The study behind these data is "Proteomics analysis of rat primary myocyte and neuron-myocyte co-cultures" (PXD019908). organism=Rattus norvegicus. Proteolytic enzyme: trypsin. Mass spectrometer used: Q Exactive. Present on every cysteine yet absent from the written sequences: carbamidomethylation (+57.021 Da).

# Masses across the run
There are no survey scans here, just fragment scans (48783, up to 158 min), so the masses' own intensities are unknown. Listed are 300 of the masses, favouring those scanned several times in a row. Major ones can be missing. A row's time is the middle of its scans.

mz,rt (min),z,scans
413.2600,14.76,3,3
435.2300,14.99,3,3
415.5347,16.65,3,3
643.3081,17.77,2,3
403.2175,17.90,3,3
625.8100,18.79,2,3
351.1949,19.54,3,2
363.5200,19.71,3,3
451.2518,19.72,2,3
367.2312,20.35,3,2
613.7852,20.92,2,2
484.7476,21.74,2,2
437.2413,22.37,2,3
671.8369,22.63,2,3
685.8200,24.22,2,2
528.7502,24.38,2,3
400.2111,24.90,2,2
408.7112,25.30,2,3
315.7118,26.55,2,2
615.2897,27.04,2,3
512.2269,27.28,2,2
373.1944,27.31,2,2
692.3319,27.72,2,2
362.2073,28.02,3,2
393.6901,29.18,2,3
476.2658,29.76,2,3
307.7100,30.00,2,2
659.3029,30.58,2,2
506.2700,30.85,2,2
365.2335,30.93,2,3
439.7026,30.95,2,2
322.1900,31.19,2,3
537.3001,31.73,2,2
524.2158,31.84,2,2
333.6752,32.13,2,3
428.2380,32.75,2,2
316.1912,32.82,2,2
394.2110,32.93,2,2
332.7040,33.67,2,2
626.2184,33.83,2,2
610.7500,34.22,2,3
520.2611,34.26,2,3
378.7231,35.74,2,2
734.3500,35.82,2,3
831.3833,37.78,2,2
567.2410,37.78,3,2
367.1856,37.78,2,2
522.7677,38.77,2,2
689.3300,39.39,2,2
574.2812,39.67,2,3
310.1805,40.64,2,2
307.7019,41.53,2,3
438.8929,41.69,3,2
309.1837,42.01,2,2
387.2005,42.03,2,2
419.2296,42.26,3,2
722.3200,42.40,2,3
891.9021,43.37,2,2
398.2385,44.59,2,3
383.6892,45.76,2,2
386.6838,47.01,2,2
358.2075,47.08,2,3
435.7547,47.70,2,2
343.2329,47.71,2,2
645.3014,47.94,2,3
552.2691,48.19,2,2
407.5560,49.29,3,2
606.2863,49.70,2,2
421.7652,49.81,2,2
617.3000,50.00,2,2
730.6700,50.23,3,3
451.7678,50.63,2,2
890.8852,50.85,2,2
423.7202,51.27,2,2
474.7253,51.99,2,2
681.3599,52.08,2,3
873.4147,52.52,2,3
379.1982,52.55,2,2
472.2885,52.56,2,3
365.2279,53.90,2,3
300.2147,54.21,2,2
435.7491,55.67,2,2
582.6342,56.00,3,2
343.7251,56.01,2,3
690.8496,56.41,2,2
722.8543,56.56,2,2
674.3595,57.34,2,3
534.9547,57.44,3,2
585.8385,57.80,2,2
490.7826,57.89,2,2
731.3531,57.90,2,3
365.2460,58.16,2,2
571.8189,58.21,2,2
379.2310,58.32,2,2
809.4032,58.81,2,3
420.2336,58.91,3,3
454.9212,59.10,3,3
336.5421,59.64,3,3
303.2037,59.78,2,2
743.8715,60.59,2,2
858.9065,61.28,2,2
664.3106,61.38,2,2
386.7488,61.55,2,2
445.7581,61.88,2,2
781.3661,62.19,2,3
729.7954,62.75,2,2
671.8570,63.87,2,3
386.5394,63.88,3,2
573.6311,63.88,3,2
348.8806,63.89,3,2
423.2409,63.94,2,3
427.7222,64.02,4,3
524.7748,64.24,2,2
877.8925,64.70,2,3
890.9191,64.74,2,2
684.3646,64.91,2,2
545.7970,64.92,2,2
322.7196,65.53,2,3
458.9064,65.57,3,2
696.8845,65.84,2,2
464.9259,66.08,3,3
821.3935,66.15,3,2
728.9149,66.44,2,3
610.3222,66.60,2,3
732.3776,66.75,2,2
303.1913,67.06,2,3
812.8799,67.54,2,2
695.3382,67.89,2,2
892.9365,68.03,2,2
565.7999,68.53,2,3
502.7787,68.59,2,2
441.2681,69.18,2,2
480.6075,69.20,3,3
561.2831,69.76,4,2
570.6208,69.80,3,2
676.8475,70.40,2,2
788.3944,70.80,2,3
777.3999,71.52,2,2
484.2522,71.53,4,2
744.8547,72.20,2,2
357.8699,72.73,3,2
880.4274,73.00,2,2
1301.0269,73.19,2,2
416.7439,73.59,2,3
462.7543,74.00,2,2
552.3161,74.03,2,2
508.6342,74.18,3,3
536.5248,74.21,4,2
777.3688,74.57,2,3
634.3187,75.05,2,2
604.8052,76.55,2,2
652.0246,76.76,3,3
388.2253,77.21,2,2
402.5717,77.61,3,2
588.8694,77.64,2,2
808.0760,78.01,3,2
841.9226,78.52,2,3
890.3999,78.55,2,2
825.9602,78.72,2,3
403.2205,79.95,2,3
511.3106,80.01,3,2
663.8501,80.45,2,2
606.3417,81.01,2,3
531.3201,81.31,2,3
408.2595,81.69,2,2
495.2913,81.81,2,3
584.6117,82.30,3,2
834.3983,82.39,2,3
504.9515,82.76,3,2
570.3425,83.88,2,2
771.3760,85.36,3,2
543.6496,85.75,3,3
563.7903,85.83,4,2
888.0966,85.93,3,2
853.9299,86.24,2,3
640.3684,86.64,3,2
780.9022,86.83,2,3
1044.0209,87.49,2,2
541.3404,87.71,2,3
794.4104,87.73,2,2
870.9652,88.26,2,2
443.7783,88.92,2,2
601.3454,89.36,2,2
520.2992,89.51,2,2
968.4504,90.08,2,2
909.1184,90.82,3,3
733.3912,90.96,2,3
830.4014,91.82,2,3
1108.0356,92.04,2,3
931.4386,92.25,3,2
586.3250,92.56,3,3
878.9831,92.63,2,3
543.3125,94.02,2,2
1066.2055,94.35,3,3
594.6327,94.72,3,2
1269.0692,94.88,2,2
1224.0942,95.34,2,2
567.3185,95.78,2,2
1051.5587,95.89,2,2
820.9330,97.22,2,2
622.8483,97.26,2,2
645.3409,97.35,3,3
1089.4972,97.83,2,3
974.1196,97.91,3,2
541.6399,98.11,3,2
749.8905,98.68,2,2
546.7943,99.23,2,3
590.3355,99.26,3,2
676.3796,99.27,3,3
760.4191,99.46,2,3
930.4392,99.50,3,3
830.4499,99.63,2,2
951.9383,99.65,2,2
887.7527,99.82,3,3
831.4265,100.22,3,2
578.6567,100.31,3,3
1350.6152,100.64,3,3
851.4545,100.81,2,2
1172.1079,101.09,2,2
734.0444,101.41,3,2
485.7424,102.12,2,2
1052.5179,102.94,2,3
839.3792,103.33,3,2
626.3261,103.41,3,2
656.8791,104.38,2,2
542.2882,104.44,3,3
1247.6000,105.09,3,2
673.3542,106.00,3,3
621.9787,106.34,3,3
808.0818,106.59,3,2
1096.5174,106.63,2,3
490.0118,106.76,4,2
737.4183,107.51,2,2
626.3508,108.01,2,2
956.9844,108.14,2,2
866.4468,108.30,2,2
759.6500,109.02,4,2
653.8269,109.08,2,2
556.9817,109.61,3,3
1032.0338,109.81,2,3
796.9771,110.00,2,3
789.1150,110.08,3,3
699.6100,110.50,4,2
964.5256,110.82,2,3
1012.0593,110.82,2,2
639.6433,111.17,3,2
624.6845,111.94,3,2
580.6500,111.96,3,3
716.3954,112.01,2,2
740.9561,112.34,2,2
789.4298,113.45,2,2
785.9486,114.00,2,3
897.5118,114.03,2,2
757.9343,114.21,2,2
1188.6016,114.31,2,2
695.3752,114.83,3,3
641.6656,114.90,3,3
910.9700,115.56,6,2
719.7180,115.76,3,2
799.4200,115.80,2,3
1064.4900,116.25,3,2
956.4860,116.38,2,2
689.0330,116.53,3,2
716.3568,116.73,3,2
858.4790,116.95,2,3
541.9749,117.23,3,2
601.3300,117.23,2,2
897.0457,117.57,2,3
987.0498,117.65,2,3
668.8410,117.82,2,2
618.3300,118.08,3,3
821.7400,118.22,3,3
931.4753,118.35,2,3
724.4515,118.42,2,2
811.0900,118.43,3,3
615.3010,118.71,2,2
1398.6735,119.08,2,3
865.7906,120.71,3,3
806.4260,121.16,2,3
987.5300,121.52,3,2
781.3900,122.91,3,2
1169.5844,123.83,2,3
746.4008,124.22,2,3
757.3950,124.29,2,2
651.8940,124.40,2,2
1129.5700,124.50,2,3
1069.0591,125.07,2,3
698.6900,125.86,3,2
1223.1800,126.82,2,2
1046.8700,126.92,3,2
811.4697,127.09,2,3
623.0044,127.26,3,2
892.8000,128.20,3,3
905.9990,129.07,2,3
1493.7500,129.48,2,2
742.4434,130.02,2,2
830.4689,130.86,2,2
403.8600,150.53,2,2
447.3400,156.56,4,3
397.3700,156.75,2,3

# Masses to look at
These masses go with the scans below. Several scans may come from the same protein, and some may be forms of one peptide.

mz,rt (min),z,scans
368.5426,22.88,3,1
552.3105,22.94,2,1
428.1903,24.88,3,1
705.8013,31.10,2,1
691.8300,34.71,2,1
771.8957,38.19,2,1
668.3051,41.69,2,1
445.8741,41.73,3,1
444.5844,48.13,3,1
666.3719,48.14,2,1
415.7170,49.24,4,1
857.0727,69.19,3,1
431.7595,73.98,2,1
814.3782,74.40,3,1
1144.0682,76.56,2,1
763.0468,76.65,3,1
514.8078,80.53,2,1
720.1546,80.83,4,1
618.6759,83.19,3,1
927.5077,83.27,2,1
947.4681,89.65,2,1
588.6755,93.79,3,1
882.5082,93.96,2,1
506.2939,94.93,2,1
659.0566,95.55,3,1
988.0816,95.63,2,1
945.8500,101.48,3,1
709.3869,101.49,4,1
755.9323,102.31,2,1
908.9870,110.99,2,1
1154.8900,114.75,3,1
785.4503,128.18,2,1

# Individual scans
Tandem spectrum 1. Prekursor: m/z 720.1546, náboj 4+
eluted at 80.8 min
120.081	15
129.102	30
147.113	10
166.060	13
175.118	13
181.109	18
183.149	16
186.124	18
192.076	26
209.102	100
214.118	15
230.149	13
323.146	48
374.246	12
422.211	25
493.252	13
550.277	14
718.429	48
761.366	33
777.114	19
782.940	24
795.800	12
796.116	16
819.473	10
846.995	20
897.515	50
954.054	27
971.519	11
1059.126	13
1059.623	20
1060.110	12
Top candidate: AHNVAGPGGPIITKEPVTVQEILQRPR (confidence 90%)
Source protein: Myosin-binding protein C, cardiac-type (Mybpc3, P56741)
Fragment assignments:
175.118 → y1
181.109 → a2
186.124 → NV-CO internal
209.102 → b2
214.118 → NV internal
230.149 → TK internal
323.146 → b3
422.211 → b4
493.252 → b5
550.277 → b6
718.429 → y12^2
761.366 → b9
782.940 → y13^2
795.800 → y22^3
819.473 → y23^3
846.995 → y14^2
897.515 → y15^2
954.054 → y16^2
971.519 → b11
1059.126 → y18^2
1059.623 → y18^2 13C

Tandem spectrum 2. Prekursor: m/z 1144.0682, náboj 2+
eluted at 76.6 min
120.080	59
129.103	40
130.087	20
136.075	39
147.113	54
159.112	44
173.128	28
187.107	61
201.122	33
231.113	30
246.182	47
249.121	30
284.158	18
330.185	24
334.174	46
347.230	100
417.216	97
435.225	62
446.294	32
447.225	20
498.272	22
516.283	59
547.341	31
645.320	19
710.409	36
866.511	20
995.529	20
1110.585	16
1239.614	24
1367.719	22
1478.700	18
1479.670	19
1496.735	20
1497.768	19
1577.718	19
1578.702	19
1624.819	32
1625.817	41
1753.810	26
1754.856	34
Top candidate: SVFTVEGAEKEDEGVYTVTVK (confidence 99%)
Source protein: Myosin-binding protein C, cardiac-type (Mybpc3, P56741)
Fragment assignments:
120.080 → immonium F
129.103 → y1-H2O
130.087 → y1-NH3
136.075 → immonium Y
147.113 → y1
159.112 → a2
173.128 → TV-CO internal
187.107 → b2
201.122 → TV internal
246.182 → y2
334.174 → b3
347.230 → y3
417.216 → b4-H2O
435.225 → b4
446.294 → y4
516.283 → b5-H2O
547.341 → y5
645.320 → b6-H2O
710.409 → y6
866.511 → y8
995.529 → y9
1110.585 → y10
1239.614 → y11
1367.719 → y12
1496.735 → y13
1577.718 → b15
1624.819 → y15
1625.817 → y15 13C

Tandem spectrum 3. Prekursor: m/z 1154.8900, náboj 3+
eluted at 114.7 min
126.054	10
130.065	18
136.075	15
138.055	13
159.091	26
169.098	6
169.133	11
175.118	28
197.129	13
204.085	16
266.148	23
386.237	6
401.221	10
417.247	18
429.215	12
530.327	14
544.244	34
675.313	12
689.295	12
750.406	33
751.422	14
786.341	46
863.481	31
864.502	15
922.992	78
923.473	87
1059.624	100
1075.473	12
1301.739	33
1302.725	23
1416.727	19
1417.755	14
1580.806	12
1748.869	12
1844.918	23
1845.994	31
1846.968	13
Top candidate: ISNVGEDSCIVQWEPPAYDGGQPVLGYILER isolated at M+1 (confidence 80%); or something unlisted (confidence 20%)
Source protein: Myosin-binding protein C, cardiac-type (Mybpc3, P56741), if the peptide is right
Fragment assignments:
136.075 → immonium Y
159.091 → immonium W
169.098 → PA internal
169.133 → PV-CO internal
175.118 → y1
197.129 → PV internal
266.148 → PPA internal
417.247 → y3
429.215 → PPAY internal
530.327 → y4
750.406 → y6
922.992 → y17^2
1059.624 → y9
1075.473 → b10
1301.739 → y12
1416.727 → y13
1844.918 → y17

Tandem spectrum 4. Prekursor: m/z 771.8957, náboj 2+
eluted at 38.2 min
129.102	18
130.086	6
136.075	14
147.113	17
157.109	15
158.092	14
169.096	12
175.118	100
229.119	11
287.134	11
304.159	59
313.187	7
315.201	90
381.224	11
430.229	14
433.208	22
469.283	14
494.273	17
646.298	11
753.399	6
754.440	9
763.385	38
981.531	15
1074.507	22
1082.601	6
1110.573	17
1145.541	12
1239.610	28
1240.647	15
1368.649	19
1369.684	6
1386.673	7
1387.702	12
Top candidate: RAVAAPATTAAEEER (confidence 99%)
Source protein: Large neutral amino acids transporter small subunit 1 (Slc7a5, Q63016)
Fragment assignments:
157.109 → y1-H2O
158.092 → y1-NH3
169.096 → AP internal
175.118 → y1
287.134 → y2-NH3
304.159 → y2
313.187 → AVAA internal
381.224 → b4-NH3
433.208 → y3
469.283 → b5
763.385 → prec-NH3^2
981.531 → b11
1074.507 → y10
1110.573 → b12
1145.541 → y11
1239.610 → b13
1368.649 → b14
1369.684 → y14-NH3
1386.673 → y14

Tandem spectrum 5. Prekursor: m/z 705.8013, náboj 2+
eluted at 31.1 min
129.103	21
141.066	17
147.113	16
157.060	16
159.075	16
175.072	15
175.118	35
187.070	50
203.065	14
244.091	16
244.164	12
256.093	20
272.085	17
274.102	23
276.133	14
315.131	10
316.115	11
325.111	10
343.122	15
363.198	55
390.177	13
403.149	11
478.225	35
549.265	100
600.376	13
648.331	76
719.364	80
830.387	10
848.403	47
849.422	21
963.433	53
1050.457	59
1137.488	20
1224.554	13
Top candidate: ADSSSDEAVADTSR (confidence 99%)
Source protein: Laminin subunit alpha-4 (Lama4, F1LTF8)
Fragment assignments:
157.060 → SS-H2O internal
159.075 → a2
175.072 → SS internal
175.118 → y1
187.070 → b2
203.065 → DS internal
256.093 → b3-H2O
274.102 → b3
316.115 → DEA internal
343.122 → b4-H2O
363.198 → y3
478.225 → y4
549.265 → y5
648.331 → y6
719.364 → y7
830.387 → y8-H2O
848.403 → y8
963.433 → y9
1050.457 → y10
1137.488 → y11

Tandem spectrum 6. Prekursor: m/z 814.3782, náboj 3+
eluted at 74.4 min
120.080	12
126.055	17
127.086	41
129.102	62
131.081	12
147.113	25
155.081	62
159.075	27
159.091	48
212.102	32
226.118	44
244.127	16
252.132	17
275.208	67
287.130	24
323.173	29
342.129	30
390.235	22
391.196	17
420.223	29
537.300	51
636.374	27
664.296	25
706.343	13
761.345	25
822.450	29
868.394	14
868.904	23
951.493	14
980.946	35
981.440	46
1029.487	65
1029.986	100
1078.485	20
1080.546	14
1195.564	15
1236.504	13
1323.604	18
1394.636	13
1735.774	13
Top candidate: ASAGPPPGAPEDAGADEEWVFDKK (confidence 99%)
Source protein: Myosin-binding protein C, cardiac-type (Mybpc3, P56741)
Fragment assignments:
120.080 → immonium F
127.086 → GP-CO internal
129.102 → y1-H2O
131.081 → a2
147.113 → y1
155.081 → GP internal
159.075 → b2
159.091 → immonium W
212.102 → b3-H2O
226.118 → AGP internal
244.127 → DK internal
252.132 → GPP internal
275.208 → y2
287.130 → b4
323.173 → AGPP internal
342.129 → PED internal
390.235 → y3
391.196 → FDK internal
420.223 → PPPGA internal
537.300 → y4
636.374 → y5
706.343 → b9
822.450 → y6
868.394 → y15^2
951.493 → y7
980.946 → y18^2
981.440 → y18^2 13C
1029.487 → y19^2
1029.986 → y19^2 13C
1080.546 → y8
1195.564 → y9
1323.604 → y11
1394.636 → y12
1735.774 → y15

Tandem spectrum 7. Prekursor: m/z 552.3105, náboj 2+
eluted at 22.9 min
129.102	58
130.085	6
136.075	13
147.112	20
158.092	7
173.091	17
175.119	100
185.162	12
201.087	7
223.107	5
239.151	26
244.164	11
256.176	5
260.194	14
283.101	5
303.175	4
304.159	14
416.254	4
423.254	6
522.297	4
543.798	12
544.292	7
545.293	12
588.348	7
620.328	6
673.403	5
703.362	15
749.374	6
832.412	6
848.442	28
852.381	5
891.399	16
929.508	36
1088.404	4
Top candidate: VRVETTKDR (confidence 95%)
Source protein: Myosin-binding protein C, cardiac-type (Mybpc3, P56741)
Fragment assignments:
158.092 → y1-NH3
175.119 → y1
239.151 → b2-NH3
256.176 → b2
543.798 → prec-NH3^2
620.328 → y5
749.374 → y6
848.442 → y7
929.508 → b8

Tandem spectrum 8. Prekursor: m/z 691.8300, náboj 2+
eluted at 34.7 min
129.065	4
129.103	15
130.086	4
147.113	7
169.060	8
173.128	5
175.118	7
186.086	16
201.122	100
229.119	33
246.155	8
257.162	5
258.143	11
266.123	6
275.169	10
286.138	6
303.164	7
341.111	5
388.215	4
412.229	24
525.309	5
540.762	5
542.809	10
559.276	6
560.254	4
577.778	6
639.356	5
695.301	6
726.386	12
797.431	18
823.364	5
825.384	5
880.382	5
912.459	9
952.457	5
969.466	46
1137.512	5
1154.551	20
Top candidate: DIGQGDASNLHQK (confidence 90%)
Source protein: Large neutral amino acids transporter small subunit 1 (Slc7a5, Q63016)
Fragment assignments:
129.103 → y1-H2O
130.086 → y1-NH3
147.113 → y1
186.086 → GQ internal
201.122 → a2
229.119 → b2
257.162 → y2-H2O
258.143 → a3
266.123 → HQ internal
275.169 → y2
286.138 → b3
412.229 → y3
525.309 → y4
540.762 → y10-NH3^2
577.778 → y11^2
639.356 → y5
726.386 → y6
797.431 → y7
912.459 → y8
952.457 → y9-NH3
969.466 → y9
1137.512 → y11-NH3
1154.551 → y11

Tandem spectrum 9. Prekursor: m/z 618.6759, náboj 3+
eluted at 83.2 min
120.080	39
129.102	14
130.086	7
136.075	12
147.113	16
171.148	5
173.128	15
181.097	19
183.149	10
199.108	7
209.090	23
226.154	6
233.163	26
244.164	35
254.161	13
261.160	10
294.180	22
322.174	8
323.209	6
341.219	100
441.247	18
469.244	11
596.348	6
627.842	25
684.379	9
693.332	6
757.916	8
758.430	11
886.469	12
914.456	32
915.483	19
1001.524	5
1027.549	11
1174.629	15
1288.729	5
Top candidate: EPIFIPRPGITYEPPK (confidence 90%)
Source protein: Myosin-binding protein C, cardiac-type (Mybpc3, P56741)
Fragment assignments:
120.080 → immonium F
129.102 → y1-H2O
130.086 → y1-NH3
136.075 → immonium Y
147.113 → y1
199.108 → a2
209.090 → b2-H2O
226.154 → y2-H2O
233.163 → IF-CO internal
244.164 → y2
254.161 → PR internal
261.160 → IF internal
322.174 → b3-H2O
341.219 → y3
469.244 → b4-H2O
627.842 → y11^2
684.379 → y12^2
757.916 → y13^2
886.469 → y8-H2O
1001.524 → y9

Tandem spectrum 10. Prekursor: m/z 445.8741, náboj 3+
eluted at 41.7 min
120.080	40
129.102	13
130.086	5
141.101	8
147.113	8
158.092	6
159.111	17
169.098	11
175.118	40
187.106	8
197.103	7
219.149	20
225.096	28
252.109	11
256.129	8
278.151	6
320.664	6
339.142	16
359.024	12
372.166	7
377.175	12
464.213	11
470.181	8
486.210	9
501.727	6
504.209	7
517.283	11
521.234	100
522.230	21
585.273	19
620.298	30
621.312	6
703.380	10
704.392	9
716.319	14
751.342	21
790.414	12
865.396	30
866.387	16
Top candidate: VFSHNMVGSSDR (confidence 99%)
Source protein: Myosin-binding protein C, cardiac-type (Mybpc3, P56741)
Fragment assignments:
120.080 → immonium F
158.092 → y1-NH3
175.118 → y1
219.149 → a2
252.109 → HN internal
339.142 → SHN internal
372.166 → FSH internal
377.175 → y3
464.213 → y4
470.181 → SHNM internal
486.210 → FSHN internal
501.727 → y9^2
504.209 → y5-NH3
521.234 → y5
585.273 → b5
620.298 → y6
716.319 → b6
751.342 → y7
865.396 → y8

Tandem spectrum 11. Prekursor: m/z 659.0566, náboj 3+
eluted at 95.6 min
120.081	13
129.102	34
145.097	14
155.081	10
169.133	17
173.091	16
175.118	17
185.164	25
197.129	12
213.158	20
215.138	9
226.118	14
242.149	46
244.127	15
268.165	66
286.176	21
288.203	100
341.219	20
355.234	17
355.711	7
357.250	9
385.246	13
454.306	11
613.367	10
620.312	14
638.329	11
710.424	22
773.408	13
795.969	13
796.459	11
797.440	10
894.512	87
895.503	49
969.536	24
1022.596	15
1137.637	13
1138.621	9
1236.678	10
Top candidate: ATLVLQIVDKPSPPLDIR (confidence 99%)
Source protein: Myosin-binding protein C, cardiac-type (Mybpc3, P56741)
Fragment assignments:
145.097 → a2
155.081 → b2-H2O
173.091 → b2
175.118 → y1
185.164 → LV-CO internal
197.129 → TL-H2O internal
213.158 → LV internal
215.138 → TL internal
242.149 → LQ internal
244.127 → DK internal
268.165 → b3-H2O
286.176 → b3
288.203 → y2
341.219 → VLQ internal
355.234 → LQI internal
355.711 → y6^2
357.250 → a4
385.246 → b4
613.367 → y5
710.424 → y6
795.969 → y14^2
797.440 → y7
894.512 → y8
1022.596 → y9
1137.637 → y10
1236.678 → y11

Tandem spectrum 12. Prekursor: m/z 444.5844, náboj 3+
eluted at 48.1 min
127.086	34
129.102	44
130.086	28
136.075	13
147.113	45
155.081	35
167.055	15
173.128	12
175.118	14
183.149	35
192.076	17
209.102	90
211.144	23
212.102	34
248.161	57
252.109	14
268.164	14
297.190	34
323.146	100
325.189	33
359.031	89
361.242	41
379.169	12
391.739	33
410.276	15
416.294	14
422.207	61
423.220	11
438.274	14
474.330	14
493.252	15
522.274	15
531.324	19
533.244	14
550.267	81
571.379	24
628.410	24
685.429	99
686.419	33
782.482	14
Against scan 1, this peptide measures about 1545.86 Da lighter. The peaks in common include scan 1's b2, b3, b4, b5 and b6.
Top candidate: AHNVAGPGGPIITK (confidence 99%)
Source protein: Myosin-binding protein C, cardiac-type (Mybpc3, P56741)
Fragment assignments:
127.086 → GP-CO internal
129.102 → y1-H2O
130.086 → y1-NH3
147.113 → y1
155.081 → GP internal
183.149 → PI-CO internal
209.102 → b2
211.144 → PI internal
212.102 → GPG internal
248.161 → y2
252.109 → HN internal
268.164 → GPI internal
323.146 → b3
325.189 → VAGP internal
361.242 → y3
391.739 → y8^2
422.207 → b4
474.330 → y4
493.252 → b5
522.274 → a6
533.244 → b6-NH3
550.267 → b6
571.379 → y5
628.410 → y6
685.429 → y7
782.482 → y8

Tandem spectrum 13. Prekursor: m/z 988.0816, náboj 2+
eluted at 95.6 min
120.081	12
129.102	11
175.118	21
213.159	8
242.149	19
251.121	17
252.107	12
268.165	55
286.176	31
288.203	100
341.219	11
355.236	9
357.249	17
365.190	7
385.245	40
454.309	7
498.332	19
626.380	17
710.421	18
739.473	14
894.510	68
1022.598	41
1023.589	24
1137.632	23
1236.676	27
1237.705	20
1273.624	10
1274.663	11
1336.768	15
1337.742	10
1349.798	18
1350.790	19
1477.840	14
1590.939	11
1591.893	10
Same neutral mass as scan 11, in a different charge state and at about the same time. Shared peaks include scan 11's b4, y1, y2, y6, y8, y9, y10 and y11.
Top candidate: ATLVLQIVDKPSPPLDIR (confidence 99%)
Source protein: Myosin-binding protein C, cardiac-type (Mybpc3, P56741)
Fragment assignments:
175.118 → y1
213.159 → LV internal
242.149 → LQ internal
268.165 → b3-H2O
286.176 → b3
288.203 → y2
341.219 → VLQ internal
355.236 → LQI internal
357.249 → a4
385.245 → b4
498.332 → b5
626.380 → b6
710.421 → y6
739.473 → b7
894.510 → y8
1022.598 → y9
1137.632 → y10
1236.676 → y11
1349.798 → y12
1350.790 → y12 13C
1477.840 → y13
1590.939 → y14

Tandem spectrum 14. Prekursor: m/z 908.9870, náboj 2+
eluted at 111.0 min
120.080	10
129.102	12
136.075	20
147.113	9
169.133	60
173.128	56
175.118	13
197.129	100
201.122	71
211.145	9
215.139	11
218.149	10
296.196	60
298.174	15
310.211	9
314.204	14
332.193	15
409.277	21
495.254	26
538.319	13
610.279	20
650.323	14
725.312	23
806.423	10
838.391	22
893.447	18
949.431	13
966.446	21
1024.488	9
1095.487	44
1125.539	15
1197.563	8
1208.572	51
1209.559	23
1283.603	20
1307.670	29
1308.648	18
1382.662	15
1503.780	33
Top candidate: SLLPVVLEQLDDYNAK (confidence 99%)
Source protein: Laminin subunit alpha-4 (Lama4, F1LTF8)
Fragment assignments:
129.102 → y1-H2O
136.075 → immonium Y
147.113 → y1
169.133 → PV-CO internal
173.128 → a2
197.129 → PV internal
201.122 → b2
211.145 → LP internal
218.149 → y2
296.196 → b3-H2O
310.211 → LPV internal
314.204 → b3
332.193 → y3
409.277 → LPVV internal
495.254 → y4
538.319 → PVVLE internal
610.279 → y5
725.312 → y6
838.391 → y7
949.431 → y8-NH3
966.446 → y8
1095.487 → y9
1208.572 → y10
1307.670 → y11
1503.780 → y13

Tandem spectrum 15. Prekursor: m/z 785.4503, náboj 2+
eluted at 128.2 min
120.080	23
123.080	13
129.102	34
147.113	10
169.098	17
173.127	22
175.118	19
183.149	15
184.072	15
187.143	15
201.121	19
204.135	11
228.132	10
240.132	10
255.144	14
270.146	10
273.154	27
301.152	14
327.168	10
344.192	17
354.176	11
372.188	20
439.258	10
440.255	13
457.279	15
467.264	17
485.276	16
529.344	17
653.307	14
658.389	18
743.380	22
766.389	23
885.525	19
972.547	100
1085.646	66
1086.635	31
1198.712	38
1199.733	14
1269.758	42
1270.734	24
Top candidate: GSGVALLSNLEQLLR (confidence 99%)
Source protein: Trimeric intracellular cation channel type A (Tmem38a, A6ZIQ8)
Fragment assignments:
175.118 → y1
184.072 → b3-H2O
273.154 → a4
301.152 → b4
344.192 → a5
354.176 → b5-H2O
372.188 → b5
457.279 → a6
467.264 → b6-H2O
485.276 → b6
529.344 → y4
658.389 → y5
885.525 → y7
972.547 → y8
1085.646 → y9
1198.712 → y10
1269.758 → y11

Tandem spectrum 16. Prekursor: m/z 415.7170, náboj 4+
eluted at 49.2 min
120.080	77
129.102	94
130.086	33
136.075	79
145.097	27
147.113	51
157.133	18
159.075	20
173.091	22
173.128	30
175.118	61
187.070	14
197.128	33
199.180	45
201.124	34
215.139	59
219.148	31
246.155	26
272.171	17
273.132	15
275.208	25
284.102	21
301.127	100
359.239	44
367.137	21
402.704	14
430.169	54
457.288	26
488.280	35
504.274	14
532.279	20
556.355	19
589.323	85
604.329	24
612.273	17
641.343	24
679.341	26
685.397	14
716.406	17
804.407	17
Top candidate: YHEISIIYHNDKK (confidence 99%)
Source protein: Laminin subunit alpha-4 (Lama4, F1LTF8)
Fragment assignments:
129.102 → y1-H2O
130.086 → y1-NH3
136.075 → immonium Y
147.113 → y1
273.132 → a2
275.208 → y2
301.127 → b2
367.137 → HND internal
402.704 → y6^2
430.169 → b3
504.274 → y4
612.273 → b5-H2O
641.343 → y5
804.407 → y6

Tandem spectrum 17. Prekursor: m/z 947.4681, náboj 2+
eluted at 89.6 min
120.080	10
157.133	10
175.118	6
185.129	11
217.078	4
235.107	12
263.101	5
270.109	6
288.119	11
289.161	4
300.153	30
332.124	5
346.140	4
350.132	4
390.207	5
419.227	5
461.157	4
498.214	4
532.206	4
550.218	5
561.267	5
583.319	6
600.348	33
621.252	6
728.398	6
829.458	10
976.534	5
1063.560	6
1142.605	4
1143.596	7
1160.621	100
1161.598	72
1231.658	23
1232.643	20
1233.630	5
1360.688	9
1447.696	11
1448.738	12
Top candidate: ALDFSEAPSFTQPLTNR (confidence 99%)
Source protein: Myosin-binding protein C, cardiac-type (Mybpc3, P56741)
Fragment assignments:
120.080 → immonium F
157.133 → a2
175.118 → y1
185.129 → b2
235.107 → FS internal
263.101 → DF internal
270.109 → SEA-H2O internal
288.119 → SEA internal
289.161 → y2
300.153 → b3
390.207 → y3
561.267 → PSFTQ internal
583.319 → y5-NH3
600.348 → y5
728.398 → y6
829.458 → y7
976.534 → y8
1063.560 → y9
1142.605 → y10-H2O
1143.596 → y10-NH3
1160.621 → y10
1231.658 → y11
1360.688 → y12
1447.696 → y13

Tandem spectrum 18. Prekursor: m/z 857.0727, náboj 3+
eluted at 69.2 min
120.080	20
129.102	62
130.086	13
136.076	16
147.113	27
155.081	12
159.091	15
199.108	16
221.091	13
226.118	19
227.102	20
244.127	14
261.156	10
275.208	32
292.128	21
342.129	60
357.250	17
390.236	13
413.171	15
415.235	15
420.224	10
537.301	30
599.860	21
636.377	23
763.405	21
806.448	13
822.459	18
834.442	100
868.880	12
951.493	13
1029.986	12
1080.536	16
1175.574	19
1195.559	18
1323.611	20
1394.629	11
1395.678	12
Compared with scan 6, this peptide measures about 128.08 Da heavier. Recurring here: scan 6's y3, y4, y5, y6, y7, y8, y9 and y11. Moved by the same mass: scan 6's b9 to 834.442 (b10 here).
Top candidate: KASAGPPPGAPEDAGADEEWVFDKK (confidence 99%)
Source protein: Myosin-binding protein C, cardiac-type (Mybpc3, P56741)
Fragment assignments:
120.080 → immonium F
129.102 → y1-H2O
130.086 → y1-NH3
147.113 → y1
155.081 → GP internal
159.091 → immonium W
199.108 → PE-CO internal
226.118 → AGP internal
227.102 → PE internal
244.127 → DK internal
275.208 → y2
342.129 → PED internal
390.236 → y3
415.235 → b5
420.224 → PPPGA internal
537.301 → y4
636.377 → y5
763.405 → b9
806.448 → a10
822.459 → y6
834.442 → b10
951.493 → y7
1080.536 → y8
1175.574 → b13
1195.559 → y9
1323.611 → y11

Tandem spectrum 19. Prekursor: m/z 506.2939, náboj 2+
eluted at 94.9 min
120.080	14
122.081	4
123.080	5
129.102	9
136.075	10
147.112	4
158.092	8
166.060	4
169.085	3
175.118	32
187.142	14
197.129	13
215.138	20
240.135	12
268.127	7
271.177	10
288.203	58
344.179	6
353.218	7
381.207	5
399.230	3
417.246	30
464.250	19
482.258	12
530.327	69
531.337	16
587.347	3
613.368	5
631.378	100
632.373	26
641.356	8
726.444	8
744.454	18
Top candidate: (pyro)-QGVLTLEIR (confidence 99%)
Source protein: Myosin-binding protein C, cardiac-type (Mybpc3, P56741)
Fragment assignments:
158.092 → y1-NH3
175.118 → y1
187.142 → LT-CO internal
197.129 → LT-H2O internal
215.138 → LT internal
240.135 → a3
268.127 → b3
271.177 → y2-NH3
288.203 → y2
344.179 → TLE internal
353.218 → a4
381.207 → b4
399.230 → y3-H2O
417.246 → y3
464.250 → b5-H2O
482.258 → b5
530.327 → y4
613.368 → y5-H2O
631.378 → y5
726.444 → y6-H2O
744.454 → y6

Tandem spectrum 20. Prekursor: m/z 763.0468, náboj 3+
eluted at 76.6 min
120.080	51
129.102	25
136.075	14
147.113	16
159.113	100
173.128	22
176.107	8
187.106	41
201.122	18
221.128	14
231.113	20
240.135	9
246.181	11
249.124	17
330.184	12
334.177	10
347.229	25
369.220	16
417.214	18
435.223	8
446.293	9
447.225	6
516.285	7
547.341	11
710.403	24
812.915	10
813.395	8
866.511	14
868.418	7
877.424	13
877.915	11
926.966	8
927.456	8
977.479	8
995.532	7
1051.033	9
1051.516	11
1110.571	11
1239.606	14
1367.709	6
The same neutral mass as scan 2, in a different charge state and at about the same time. The peaks in common include scan 2's y4, y5, y6, y8, y9, y10, y11 and y12.
Top candidate: SVFTVEGAEKEDEGVYTVTVK (confidence 99%)
Source protein: Myosin-binding protein C, cardiac-type (Mybpc3, P56741)
Fragment assignments:
120.080 → immonium F
129.102 → y1-H2O
136.075 → immonium Y
147.113 → y1
159.113 → a2
173.128 → TV-CO internal
187.106 → b2
201.122 → TV internal
221.128 → FT-CO internal
231.113 → FT-H2O internal
246.181 → y2
249.124 → FT internal
334.177 → b3
347.229 → y3
417.214 → b4-H2O
435.223 → b4
446.293 → y4
516.285 → b5-H2O
547.341 → y5
710.403 → y6
812.915 → y15^2
866.511 → y8
868.418 → y16-H2O^2
877.424 → y16^2
926.966 → y17^2
977.479 → y18^2
995.532 → y9
1051.033 → y19^2
1110.571 → y10
1239.606 → y11
1367.709 → y12

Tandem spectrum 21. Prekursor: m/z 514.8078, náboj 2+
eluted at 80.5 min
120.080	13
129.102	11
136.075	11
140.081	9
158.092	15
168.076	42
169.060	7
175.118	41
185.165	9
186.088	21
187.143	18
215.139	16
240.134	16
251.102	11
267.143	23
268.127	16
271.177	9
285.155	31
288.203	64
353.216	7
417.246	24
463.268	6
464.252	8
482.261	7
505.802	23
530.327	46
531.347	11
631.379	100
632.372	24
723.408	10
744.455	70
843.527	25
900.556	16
Relative to scan 19, the neutral mass is about 17.03 Da heavier. Shared peaks include scan 19's y1, y2, y3, y4, y5 and y6. Moved by the same mass: scan 19's b3 to 285.155.
Top candidate: QGVLTLEIR (confidence 99%)
Source protein: Myosin-binding protein C, cardiac-type (Mybpc3, P56741)
Fragment assignments:
158.092 → a2
168.076 → b2-H2O
169.060 → b2-NH3
175.118 → y1
186.088 → b2
187.143 → LT-CO internal
215.139 → LT internal
267.143 → b3-H2O
268.127 → b3-NH3
271.177 → y2-NH3
285.155 → b3
288.203 → y2
417.246 → y3
482.261 → b5-NH3
505.802 → prec-H2O^2
530.327 → y4
631.379 → y5
723.408 → b7-H2O
744.455 → y6
843.527 → y7
900.556 → y8

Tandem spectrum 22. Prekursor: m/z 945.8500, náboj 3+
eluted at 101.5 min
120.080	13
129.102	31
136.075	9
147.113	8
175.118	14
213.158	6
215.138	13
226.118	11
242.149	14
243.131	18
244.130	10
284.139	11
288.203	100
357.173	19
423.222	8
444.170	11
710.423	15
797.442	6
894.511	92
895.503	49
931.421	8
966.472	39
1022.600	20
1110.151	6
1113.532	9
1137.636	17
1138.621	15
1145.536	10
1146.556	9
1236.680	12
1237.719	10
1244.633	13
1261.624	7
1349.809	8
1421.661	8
Top candidate: IENMEDKATLVLQIVDKPSPPLDIR isolated at M+1 (confidence 95%)
Source protein: Myosin-binding protein C, cardiac-type (Mybpc3, P56741)
Fragment assignments:
175.118 → y1
213.158 → LV internal
215.138 → a2
242.149 → LQ internal
243.131 → b2
244.130 → DK internal
288.203 → y2
357.173 → b3
423.222 → PPLD internal
710.423 → y6
797.442 → y7
894.511 → y8
931.421 → b8
1022.600 → y9
1137.636 → y10
1145.536 → b10
1236.680 → y11
1244.633 → b11

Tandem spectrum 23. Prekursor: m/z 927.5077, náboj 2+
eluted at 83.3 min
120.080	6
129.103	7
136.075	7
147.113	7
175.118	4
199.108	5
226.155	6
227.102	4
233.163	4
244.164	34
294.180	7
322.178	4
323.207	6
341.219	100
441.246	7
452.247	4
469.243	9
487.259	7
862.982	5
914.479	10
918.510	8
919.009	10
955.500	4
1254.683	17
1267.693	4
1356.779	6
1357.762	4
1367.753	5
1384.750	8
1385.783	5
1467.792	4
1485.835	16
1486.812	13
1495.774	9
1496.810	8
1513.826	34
Same neutral mass as scan 9, in a different charge state and at about the same time. The peaks in common include scan 9's y1, y2 and y3.
Top candidate: EPIFIPRPGITYEPPK (confidence 99%)
Source protein: Myosin-binding protein C, cardiac-type (Mybpc3, P56741)
Fragment assignments:
120.080 → immonium F
129.103 → y1-H2O
136.075 → immonium Y
147.113 → y1
199.108 → a2
226.155 → y2-H2O
227.102 → b2
244.164 → y2
322.178 → b3-H2O
323.207 → y3-H2O
341.219 → y3
452.247 → y4-H2O
469.243 → b4-H2O
487.259 → b4
862.982 → y15^2
918.510 → prec-H2O^2
919.009 → prec-NH3^2
1254.683 → y11
1367.753 → y12
1384.750 → b12
1495.774 → b13-H2O
1496.810 → y13-H2O
1513.826 → b13

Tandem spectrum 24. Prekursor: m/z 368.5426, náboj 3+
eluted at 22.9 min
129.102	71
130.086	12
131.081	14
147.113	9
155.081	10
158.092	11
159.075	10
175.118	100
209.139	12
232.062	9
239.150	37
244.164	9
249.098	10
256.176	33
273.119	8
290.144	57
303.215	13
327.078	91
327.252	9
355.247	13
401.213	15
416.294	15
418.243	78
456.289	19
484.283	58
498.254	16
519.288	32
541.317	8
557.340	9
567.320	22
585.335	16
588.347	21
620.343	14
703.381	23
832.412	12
Same neutral mass as scan 7, at another charge and at about the same time. Shared peaks include scan 7's b2, y1 and y5.
Top candidate: VRVETTKDR (confidence 99%)
Source protein: Myosin-binding protein C, cardiac-type (Mybpc3, P56741)
Fragment assignments:
158.092 → y1-NH3
175.118 → y1
239.150 → b2-NH3
256.176 → b2
273.119 → y2-NH3
290.144 → y2
327.252 → a3
355.247 → b3
401.213 → y3-NH3
418.243 → y3
456.289 → a4
484.283 → b4
519.288 → y4
557.340 → a5
567.320 → b5-H2O
585.335 → b5
620.343 → y5

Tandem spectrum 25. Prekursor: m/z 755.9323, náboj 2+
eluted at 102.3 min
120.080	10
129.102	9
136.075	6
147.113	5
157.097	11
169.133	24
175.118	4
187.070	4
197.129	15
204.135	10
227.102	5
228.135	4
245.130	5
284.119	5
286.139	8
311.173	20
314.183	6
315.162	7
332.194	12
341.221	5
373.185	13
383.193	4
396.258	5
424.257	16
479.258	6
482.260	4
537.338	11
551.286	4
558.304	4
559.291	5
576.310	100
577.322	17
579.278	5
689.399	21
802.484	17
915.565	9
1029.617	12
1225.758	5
Top candidate: VGEPVNLLIPFQGK (confidence 99%)
Source protein: Myosin-binding protein C, cardiac-type (Mybpc3, P56741)
Fragment assignments:
120.080 → immonium F
129.102 → a2
147.113 → y1
157.097 → b2
169.133 → PV-CO internal
187.070 → GE internal
197.129 → PV internal
204.135 → y2
227.102 → EP internal
228.135 → NL internal
245.130 → PF internal
286.139 → b3
311.173 → PVN internal
314.183 → y3-H2O
332.194 → y3
341.221 → NLL internal
373.185 → PFQ internal
383.193 → b4
424.257 → PVNL internal
479.258 → y4
482.260 → b5
537.338 → PVNLL internal
559.291 → y5-NH3
576.310 → y5
579.278 → b6-NH3
689.399 → y6
802.484 → y7
915.565 → y8
1029.617 → y9

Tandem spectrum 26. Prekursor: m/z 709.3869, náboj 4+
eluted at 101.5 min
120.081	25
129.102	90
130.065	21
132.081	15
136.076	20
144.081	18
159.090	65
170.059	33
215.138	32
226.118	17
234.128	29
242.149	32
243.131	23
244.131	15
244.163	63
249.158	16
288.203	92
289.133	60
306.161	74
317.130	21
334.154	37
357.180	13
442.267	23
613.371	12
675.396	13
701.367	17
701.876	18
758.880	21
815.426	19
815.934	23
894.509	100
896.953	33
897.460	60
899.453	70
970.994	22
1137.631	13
Against scan 13, the neutral mass is about 859.37 Da heavier. The peaks in common include scan 13's y2, y8 and y10.
Top candidate: IENMEDKATLVLQIVDKPSPPLDIR (confidence 90%)
Source protein: Myosin-binding protein C, cardiac-type (Mybpc3, P56741)
Fragment assignments:
215.138 → a2
243.131 → b2
288.203 → y2
357.180 → b3
613.371 → y5
675.396 → y12^2
894.509 → y8
1137.631 → y10

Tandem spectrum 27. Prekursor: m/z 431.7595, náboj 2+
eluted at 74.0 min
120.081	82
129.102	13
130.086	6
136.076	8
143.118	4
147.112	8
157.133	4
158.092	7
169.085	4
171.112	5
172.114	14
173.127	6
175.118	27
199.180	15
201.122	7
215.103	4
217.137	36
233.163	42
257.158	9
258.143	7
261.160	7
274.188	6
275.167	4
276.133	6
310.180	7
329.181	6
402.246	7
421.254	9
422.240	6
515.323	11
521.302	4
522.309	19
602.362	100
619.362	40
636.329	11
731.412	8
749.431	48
Top candidate: IFSLQVR (confidence 99%)
Source protein: Integrin beta-3 (Itgb3, Q8R2H2)
Fragment assignments:
120.081 → immonium F
158.092 → y1-NH3
173.127 → SL-CO internal
175.118 → y1
201.122 → SL internal
233.163 → a2
257.158 → y2-NH3
261.160 → b2
274.188 → y2
329.181 → SLQ internal
402.246 → y3
602.362 → y5
749.431 → y6

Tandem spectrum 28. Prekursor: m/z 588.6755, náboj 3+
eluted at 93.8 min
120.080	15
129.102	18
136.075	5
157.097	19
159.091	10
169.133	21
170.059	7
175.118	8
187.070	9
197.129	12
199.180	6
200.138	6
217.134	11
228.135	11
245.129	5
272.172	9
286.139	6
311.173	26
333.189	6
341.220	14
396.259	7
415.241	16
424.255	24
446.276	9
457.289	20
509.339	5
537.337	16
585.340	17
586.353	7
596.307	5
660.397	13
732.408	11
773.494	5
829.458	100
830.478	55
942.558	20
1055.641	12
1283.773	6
Relative to scan 25, the neutral mass is about 253.15 Da heavier. The peaks in common include that scan's b2 and b3. Moved by the same mass: scan 25's y2 to 457.289 (y4 here), y3 to 585.340 (y5 here), y4 to 732.408 (y6 here), y5 to 829.458 (y7 here), y6 to 942.558 (y8 here).
Top candidate: VGEPVNLLIPFQGKPR (confidence 99%)
Source protein: Myosin-binding protein C, cardiac-type (Mybpc3, P56741)
Fragment assignments:
120.080 → immonium F
129.102 → a2
157.097 → b2
169.133 → PV-CO internal
175.118 → y1
187.070 → GE internal
197.129 → PV internal
200.138 → NL-CO internal
217.134 → PF-CO internal
228.135 → NL internal
245.129 → PF internal
272.172 → y2
286.139 → b3
311.173 → PVN internal
341.220 → NLL internal
415.241 → y7^2
424.255 → PVNL internal
457.289 → y4
537.337 → PVNLL internal
585.340 → y5
596.307 → b6
732.408 → y6
829.458 → y7
942.558 → y8
1055.641 → y9

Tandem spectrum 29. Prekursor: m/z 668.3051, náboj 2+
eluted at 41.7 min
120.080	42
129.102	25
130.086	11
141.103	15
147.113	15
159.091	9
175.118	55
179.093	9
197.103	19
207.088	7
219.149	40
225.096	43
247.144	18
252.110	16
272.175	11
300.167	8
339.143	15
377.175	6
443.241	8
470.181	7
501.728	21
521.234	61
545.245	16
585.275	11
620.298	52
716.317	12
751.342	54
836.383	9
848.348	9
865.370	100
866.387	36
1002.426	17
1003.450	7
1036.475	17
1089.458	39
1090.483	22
The same neutral mass as scan 10, at another charge and at about the same time. The peaks in common include that scan's b5, b6, y1, y3, y5, y6, y7 and y9^2.
Top candidate: VFSHNMVGSSDR (confidence 99%)
Source protein: Myosin-binding protein C, cardiac-type (Mybpc3, P56741)
Fragment assignments:
120.080 → immonium F
175.118 → y1
197.103 → SH-CO internal
207.088 → SH-H2O internal
219.149 → a2
225.096 → SH internal
247.144 → b2
252.110 → HN internal
339.143 → SHN internal
377.175 → y3
470.181 → SHNM internal
501.728 → y9^2
521.234 → y5
545.245 → y10^2
585.275 → b5
620.298 → y6
716.317 → b6
751.342 → y7
848.348 → y8-NH3
865.370 → y8
1002.426 → y9
1089.458 → y10

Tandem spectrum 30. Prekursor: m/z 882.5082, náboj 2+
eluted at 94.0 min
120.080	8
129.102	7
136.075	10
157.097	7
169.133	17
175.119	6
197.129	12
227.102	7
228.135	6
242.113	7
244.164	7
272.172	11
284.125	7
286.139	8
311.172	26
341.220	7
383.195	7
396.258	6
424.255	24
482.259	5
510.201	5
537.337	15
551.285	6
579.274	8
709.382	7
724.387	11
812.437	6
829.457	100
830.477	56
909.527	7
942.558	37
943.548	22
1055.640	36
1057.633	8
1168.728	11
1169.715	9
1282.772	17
Same neutral mass as scan 28, at another charge and at about the same time. Shared peaks include that scan's b2, b3, y1, y2, y7, y8 and y9.
Top candidate: VGEPVNLLIPFQGKPR (confidence 99%)
Source protein: Myosin-binding protein C, cardiac-type (Mybpc3, P56741)
Fragment assignments:
120.080 → immonium F
129.102 → a2
157.097 → b2
169.133 → PV-CO internal
175.119 → y1
197.129 → PV internal
227.102 → EP internal
228.135 → NL internal
272.172 → y2
284.125 → GEP internal
286.139 → b3
311.172 → PVN internal
341.220 → NLL internal
383.195 → b4
424.255 → PVNL internal
482.259 → b5
537.337 → PVNLL internal
579.274 → b6-NH3
709.382 → b7
812.437 → y7-NH3
829.457 → y7
942.558 → y8
1055.640 → y9
1168.728 → y10
1282.772 → y11

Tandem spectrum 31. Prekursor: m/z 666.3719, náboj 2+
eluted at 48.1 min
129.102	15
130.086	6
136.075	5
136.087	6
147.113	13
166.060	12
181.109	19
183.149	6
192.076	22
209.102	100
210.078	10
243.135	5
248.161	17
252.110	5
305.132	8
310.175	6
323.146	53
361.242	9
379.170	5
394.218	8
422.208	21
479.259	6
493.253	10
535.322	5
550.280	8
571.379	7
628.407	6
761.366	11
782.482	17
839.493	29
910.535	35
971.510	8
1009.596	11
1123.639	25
The same neutral mass as scan 12, in a different charge state and at about the same time. Shared peaks include scan 12's b5, b6, y1, y2, y3, y5, y6 and y8.
Top candidate: AHNVAGPGGPIITK (confidence 99%)
Source protein: Myosin-binding protein C, cardiac-type (Mybpc3, P56741)
Fragment assignments:
129.102 → y1-H2O
130.086 → y1-NH3
147.113 → y1
181.109 → a2
209.102 → b2
248.161 → y2
252.110 → HN internal
305.132 → b3-H2O
323.146 → b3
361.242 → y3
394.218 → a4
422.208 → b4
493.253 → b5
535.322 → PGGPII internal
550.280 → b6
571.379 → y5
628.407 → y6
761.366 → b9
782.482 → y8
839.493 → y9
910.535 → y10
971.510 → b11
1009.596 → y11
1123.639 → y12

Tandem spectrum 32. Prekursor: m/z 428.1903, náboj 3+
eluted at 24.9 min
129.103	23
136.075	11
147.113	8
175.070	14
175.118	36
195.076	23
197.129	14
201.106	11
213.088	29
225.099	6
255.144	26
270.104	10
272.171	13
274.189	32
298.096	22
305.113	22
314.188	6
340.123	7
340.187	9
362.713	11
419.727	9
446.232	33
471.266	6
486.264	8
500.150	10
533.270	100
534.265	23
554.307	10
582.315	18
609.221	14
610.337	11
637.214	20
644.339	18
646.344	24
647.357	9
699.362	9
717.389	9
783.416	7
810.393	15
Top candidate: DSHCHLSSSPR (confidence 99%)
Source protein: Laminin subunit alpha-4 (Lama4, F1LTF8)
Fragment assignments:
175.070 → a2
175.118 → y1
225.099 → SH internal
255.144 → y2-NH3
272.171 → y2
298.096 → HC internal
340.123 → b3
446.232 → y4
500.150 → b4
533.270 → y5
609.221 → a5
637.214 → b5
646.344 → y6
783.416 → y7

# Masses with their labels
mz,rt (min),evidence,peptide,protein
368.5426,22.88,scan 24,VRVETTKDR,Mybpc3
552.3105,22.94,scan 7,VRVETTKDR,Mybpc3
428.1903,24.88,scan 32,DSHCHLSSSPR,Lama4
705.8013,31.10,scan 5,ADSSSDEAVADTSR,Lama4
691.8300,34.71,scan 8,DIGQGDASNLHQK,Slc7a5
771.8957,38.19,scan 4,RAVAAPATTAAEEER,Slc7a5
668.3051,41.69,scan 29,VFSHNMVGSSDR,Mybpc3
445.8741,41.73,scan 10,VFSHNMVGSSDR,Mybpc3
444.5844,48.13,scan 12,AHNVAGPGGPIITK,Mybpc3
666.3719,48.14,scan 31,AHNVAGPGGPIITK,Mybpc3
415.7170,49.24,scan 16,YHEISIIYHNDKK,Lama4
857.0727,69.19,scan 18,KASAGPPPGAPEDAGADEEWVFDKK,Mybpc3
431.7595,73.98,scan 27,IFSLQVR,Itgb3
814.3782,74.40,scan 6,ASAGPPPGAPEDAGADEEWVFDKK,Mybpc3
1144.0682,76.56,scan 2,SVFTVEGAEKEDEGVYTVTVK,Mybpc3
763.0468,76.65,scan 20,SVFTVEGAEKEDEGVYTVTVK,Mybpc3
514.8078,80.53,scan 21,QGVLTLEIR,Mybpc3
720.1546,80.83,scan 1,AHNVAGPGGPIITKEPVTVQEILQRPR,Mybpc3
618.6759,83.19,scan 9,EPIFIPRPGITYEPPK,Mybpc3
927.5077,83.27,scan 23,EPIFIPRPGITYEPPK,Mybpc3
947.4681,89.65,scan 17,ALDFSEAPSFTQPLTNR,Mybpc3
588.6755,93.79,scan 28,VGEPVNLLIPFQGKPR,Mybpc3
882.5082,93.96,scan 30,VGEPVNLLIPFQGKPR,Mybpc3
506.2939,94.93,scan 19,(pyro)-QGVLTLEIR,Mybpc3
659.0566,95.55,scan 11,ATLVLQIVDKPSPPLDIR,Mybpc3
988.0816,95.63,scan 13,ATLVLQIVDKPSPPLDIR,Mybpc3
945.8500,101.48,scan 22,IENMEDKATLVLQIVDKPSPPLDIR isolated at M+1,Mybpc3
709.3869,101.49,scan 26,IENMEDKATLVLQIVDKPSPPLDIR,Mybpc3
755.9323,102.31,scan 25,VGEPVNLLIPFQGK,Mybpc3
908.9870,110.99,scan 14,SLLPVVLEQLDDYNAK,Lama4
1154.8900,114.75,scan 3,ISNVGEDSCIVQWEPPAYDGGQPVLGYILER isolated at M+1 (uncertain),"Mybpc3, if the peptide is right"
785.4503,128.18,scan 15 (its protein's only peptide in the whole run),GSGVALLSNLEQLLR,Tmem38a (rests on one peptide)

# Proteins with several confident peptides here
- Scans 1, 2, 6, 7, 9, 10, 11, 12, 13, 17, 18, 19, 20, 21, 22, 23, 24, 25, 26, 28, 29, 30 and 31: 14 peptides of Myosin-binding protein C, cardiac-type (Mybpc3, P56741). These scans cover residues 692-716, 725-754, 946-972, 987-1002, 1049-1073, 1139-1150, 1156-1171, 1174-1190 and 1233-1241 of its 1274 residues. Scan 3 may belong here too.
- Scans 4 and 8: 2 peptides of Large neutral amino acids transporter small subunit 1 (Slc7a5, Q63016). These scans cover residues 9-23 and 223-235 of its 512 residues.
- Scans 5, 14, 16 and 32: 4 peptides of Laminin subunit alpha-4 (Lama4, F1LTF8). These scans cover residues 462-477, 676-689, 1131-1143 and 1448-1458 of its 1817 residues.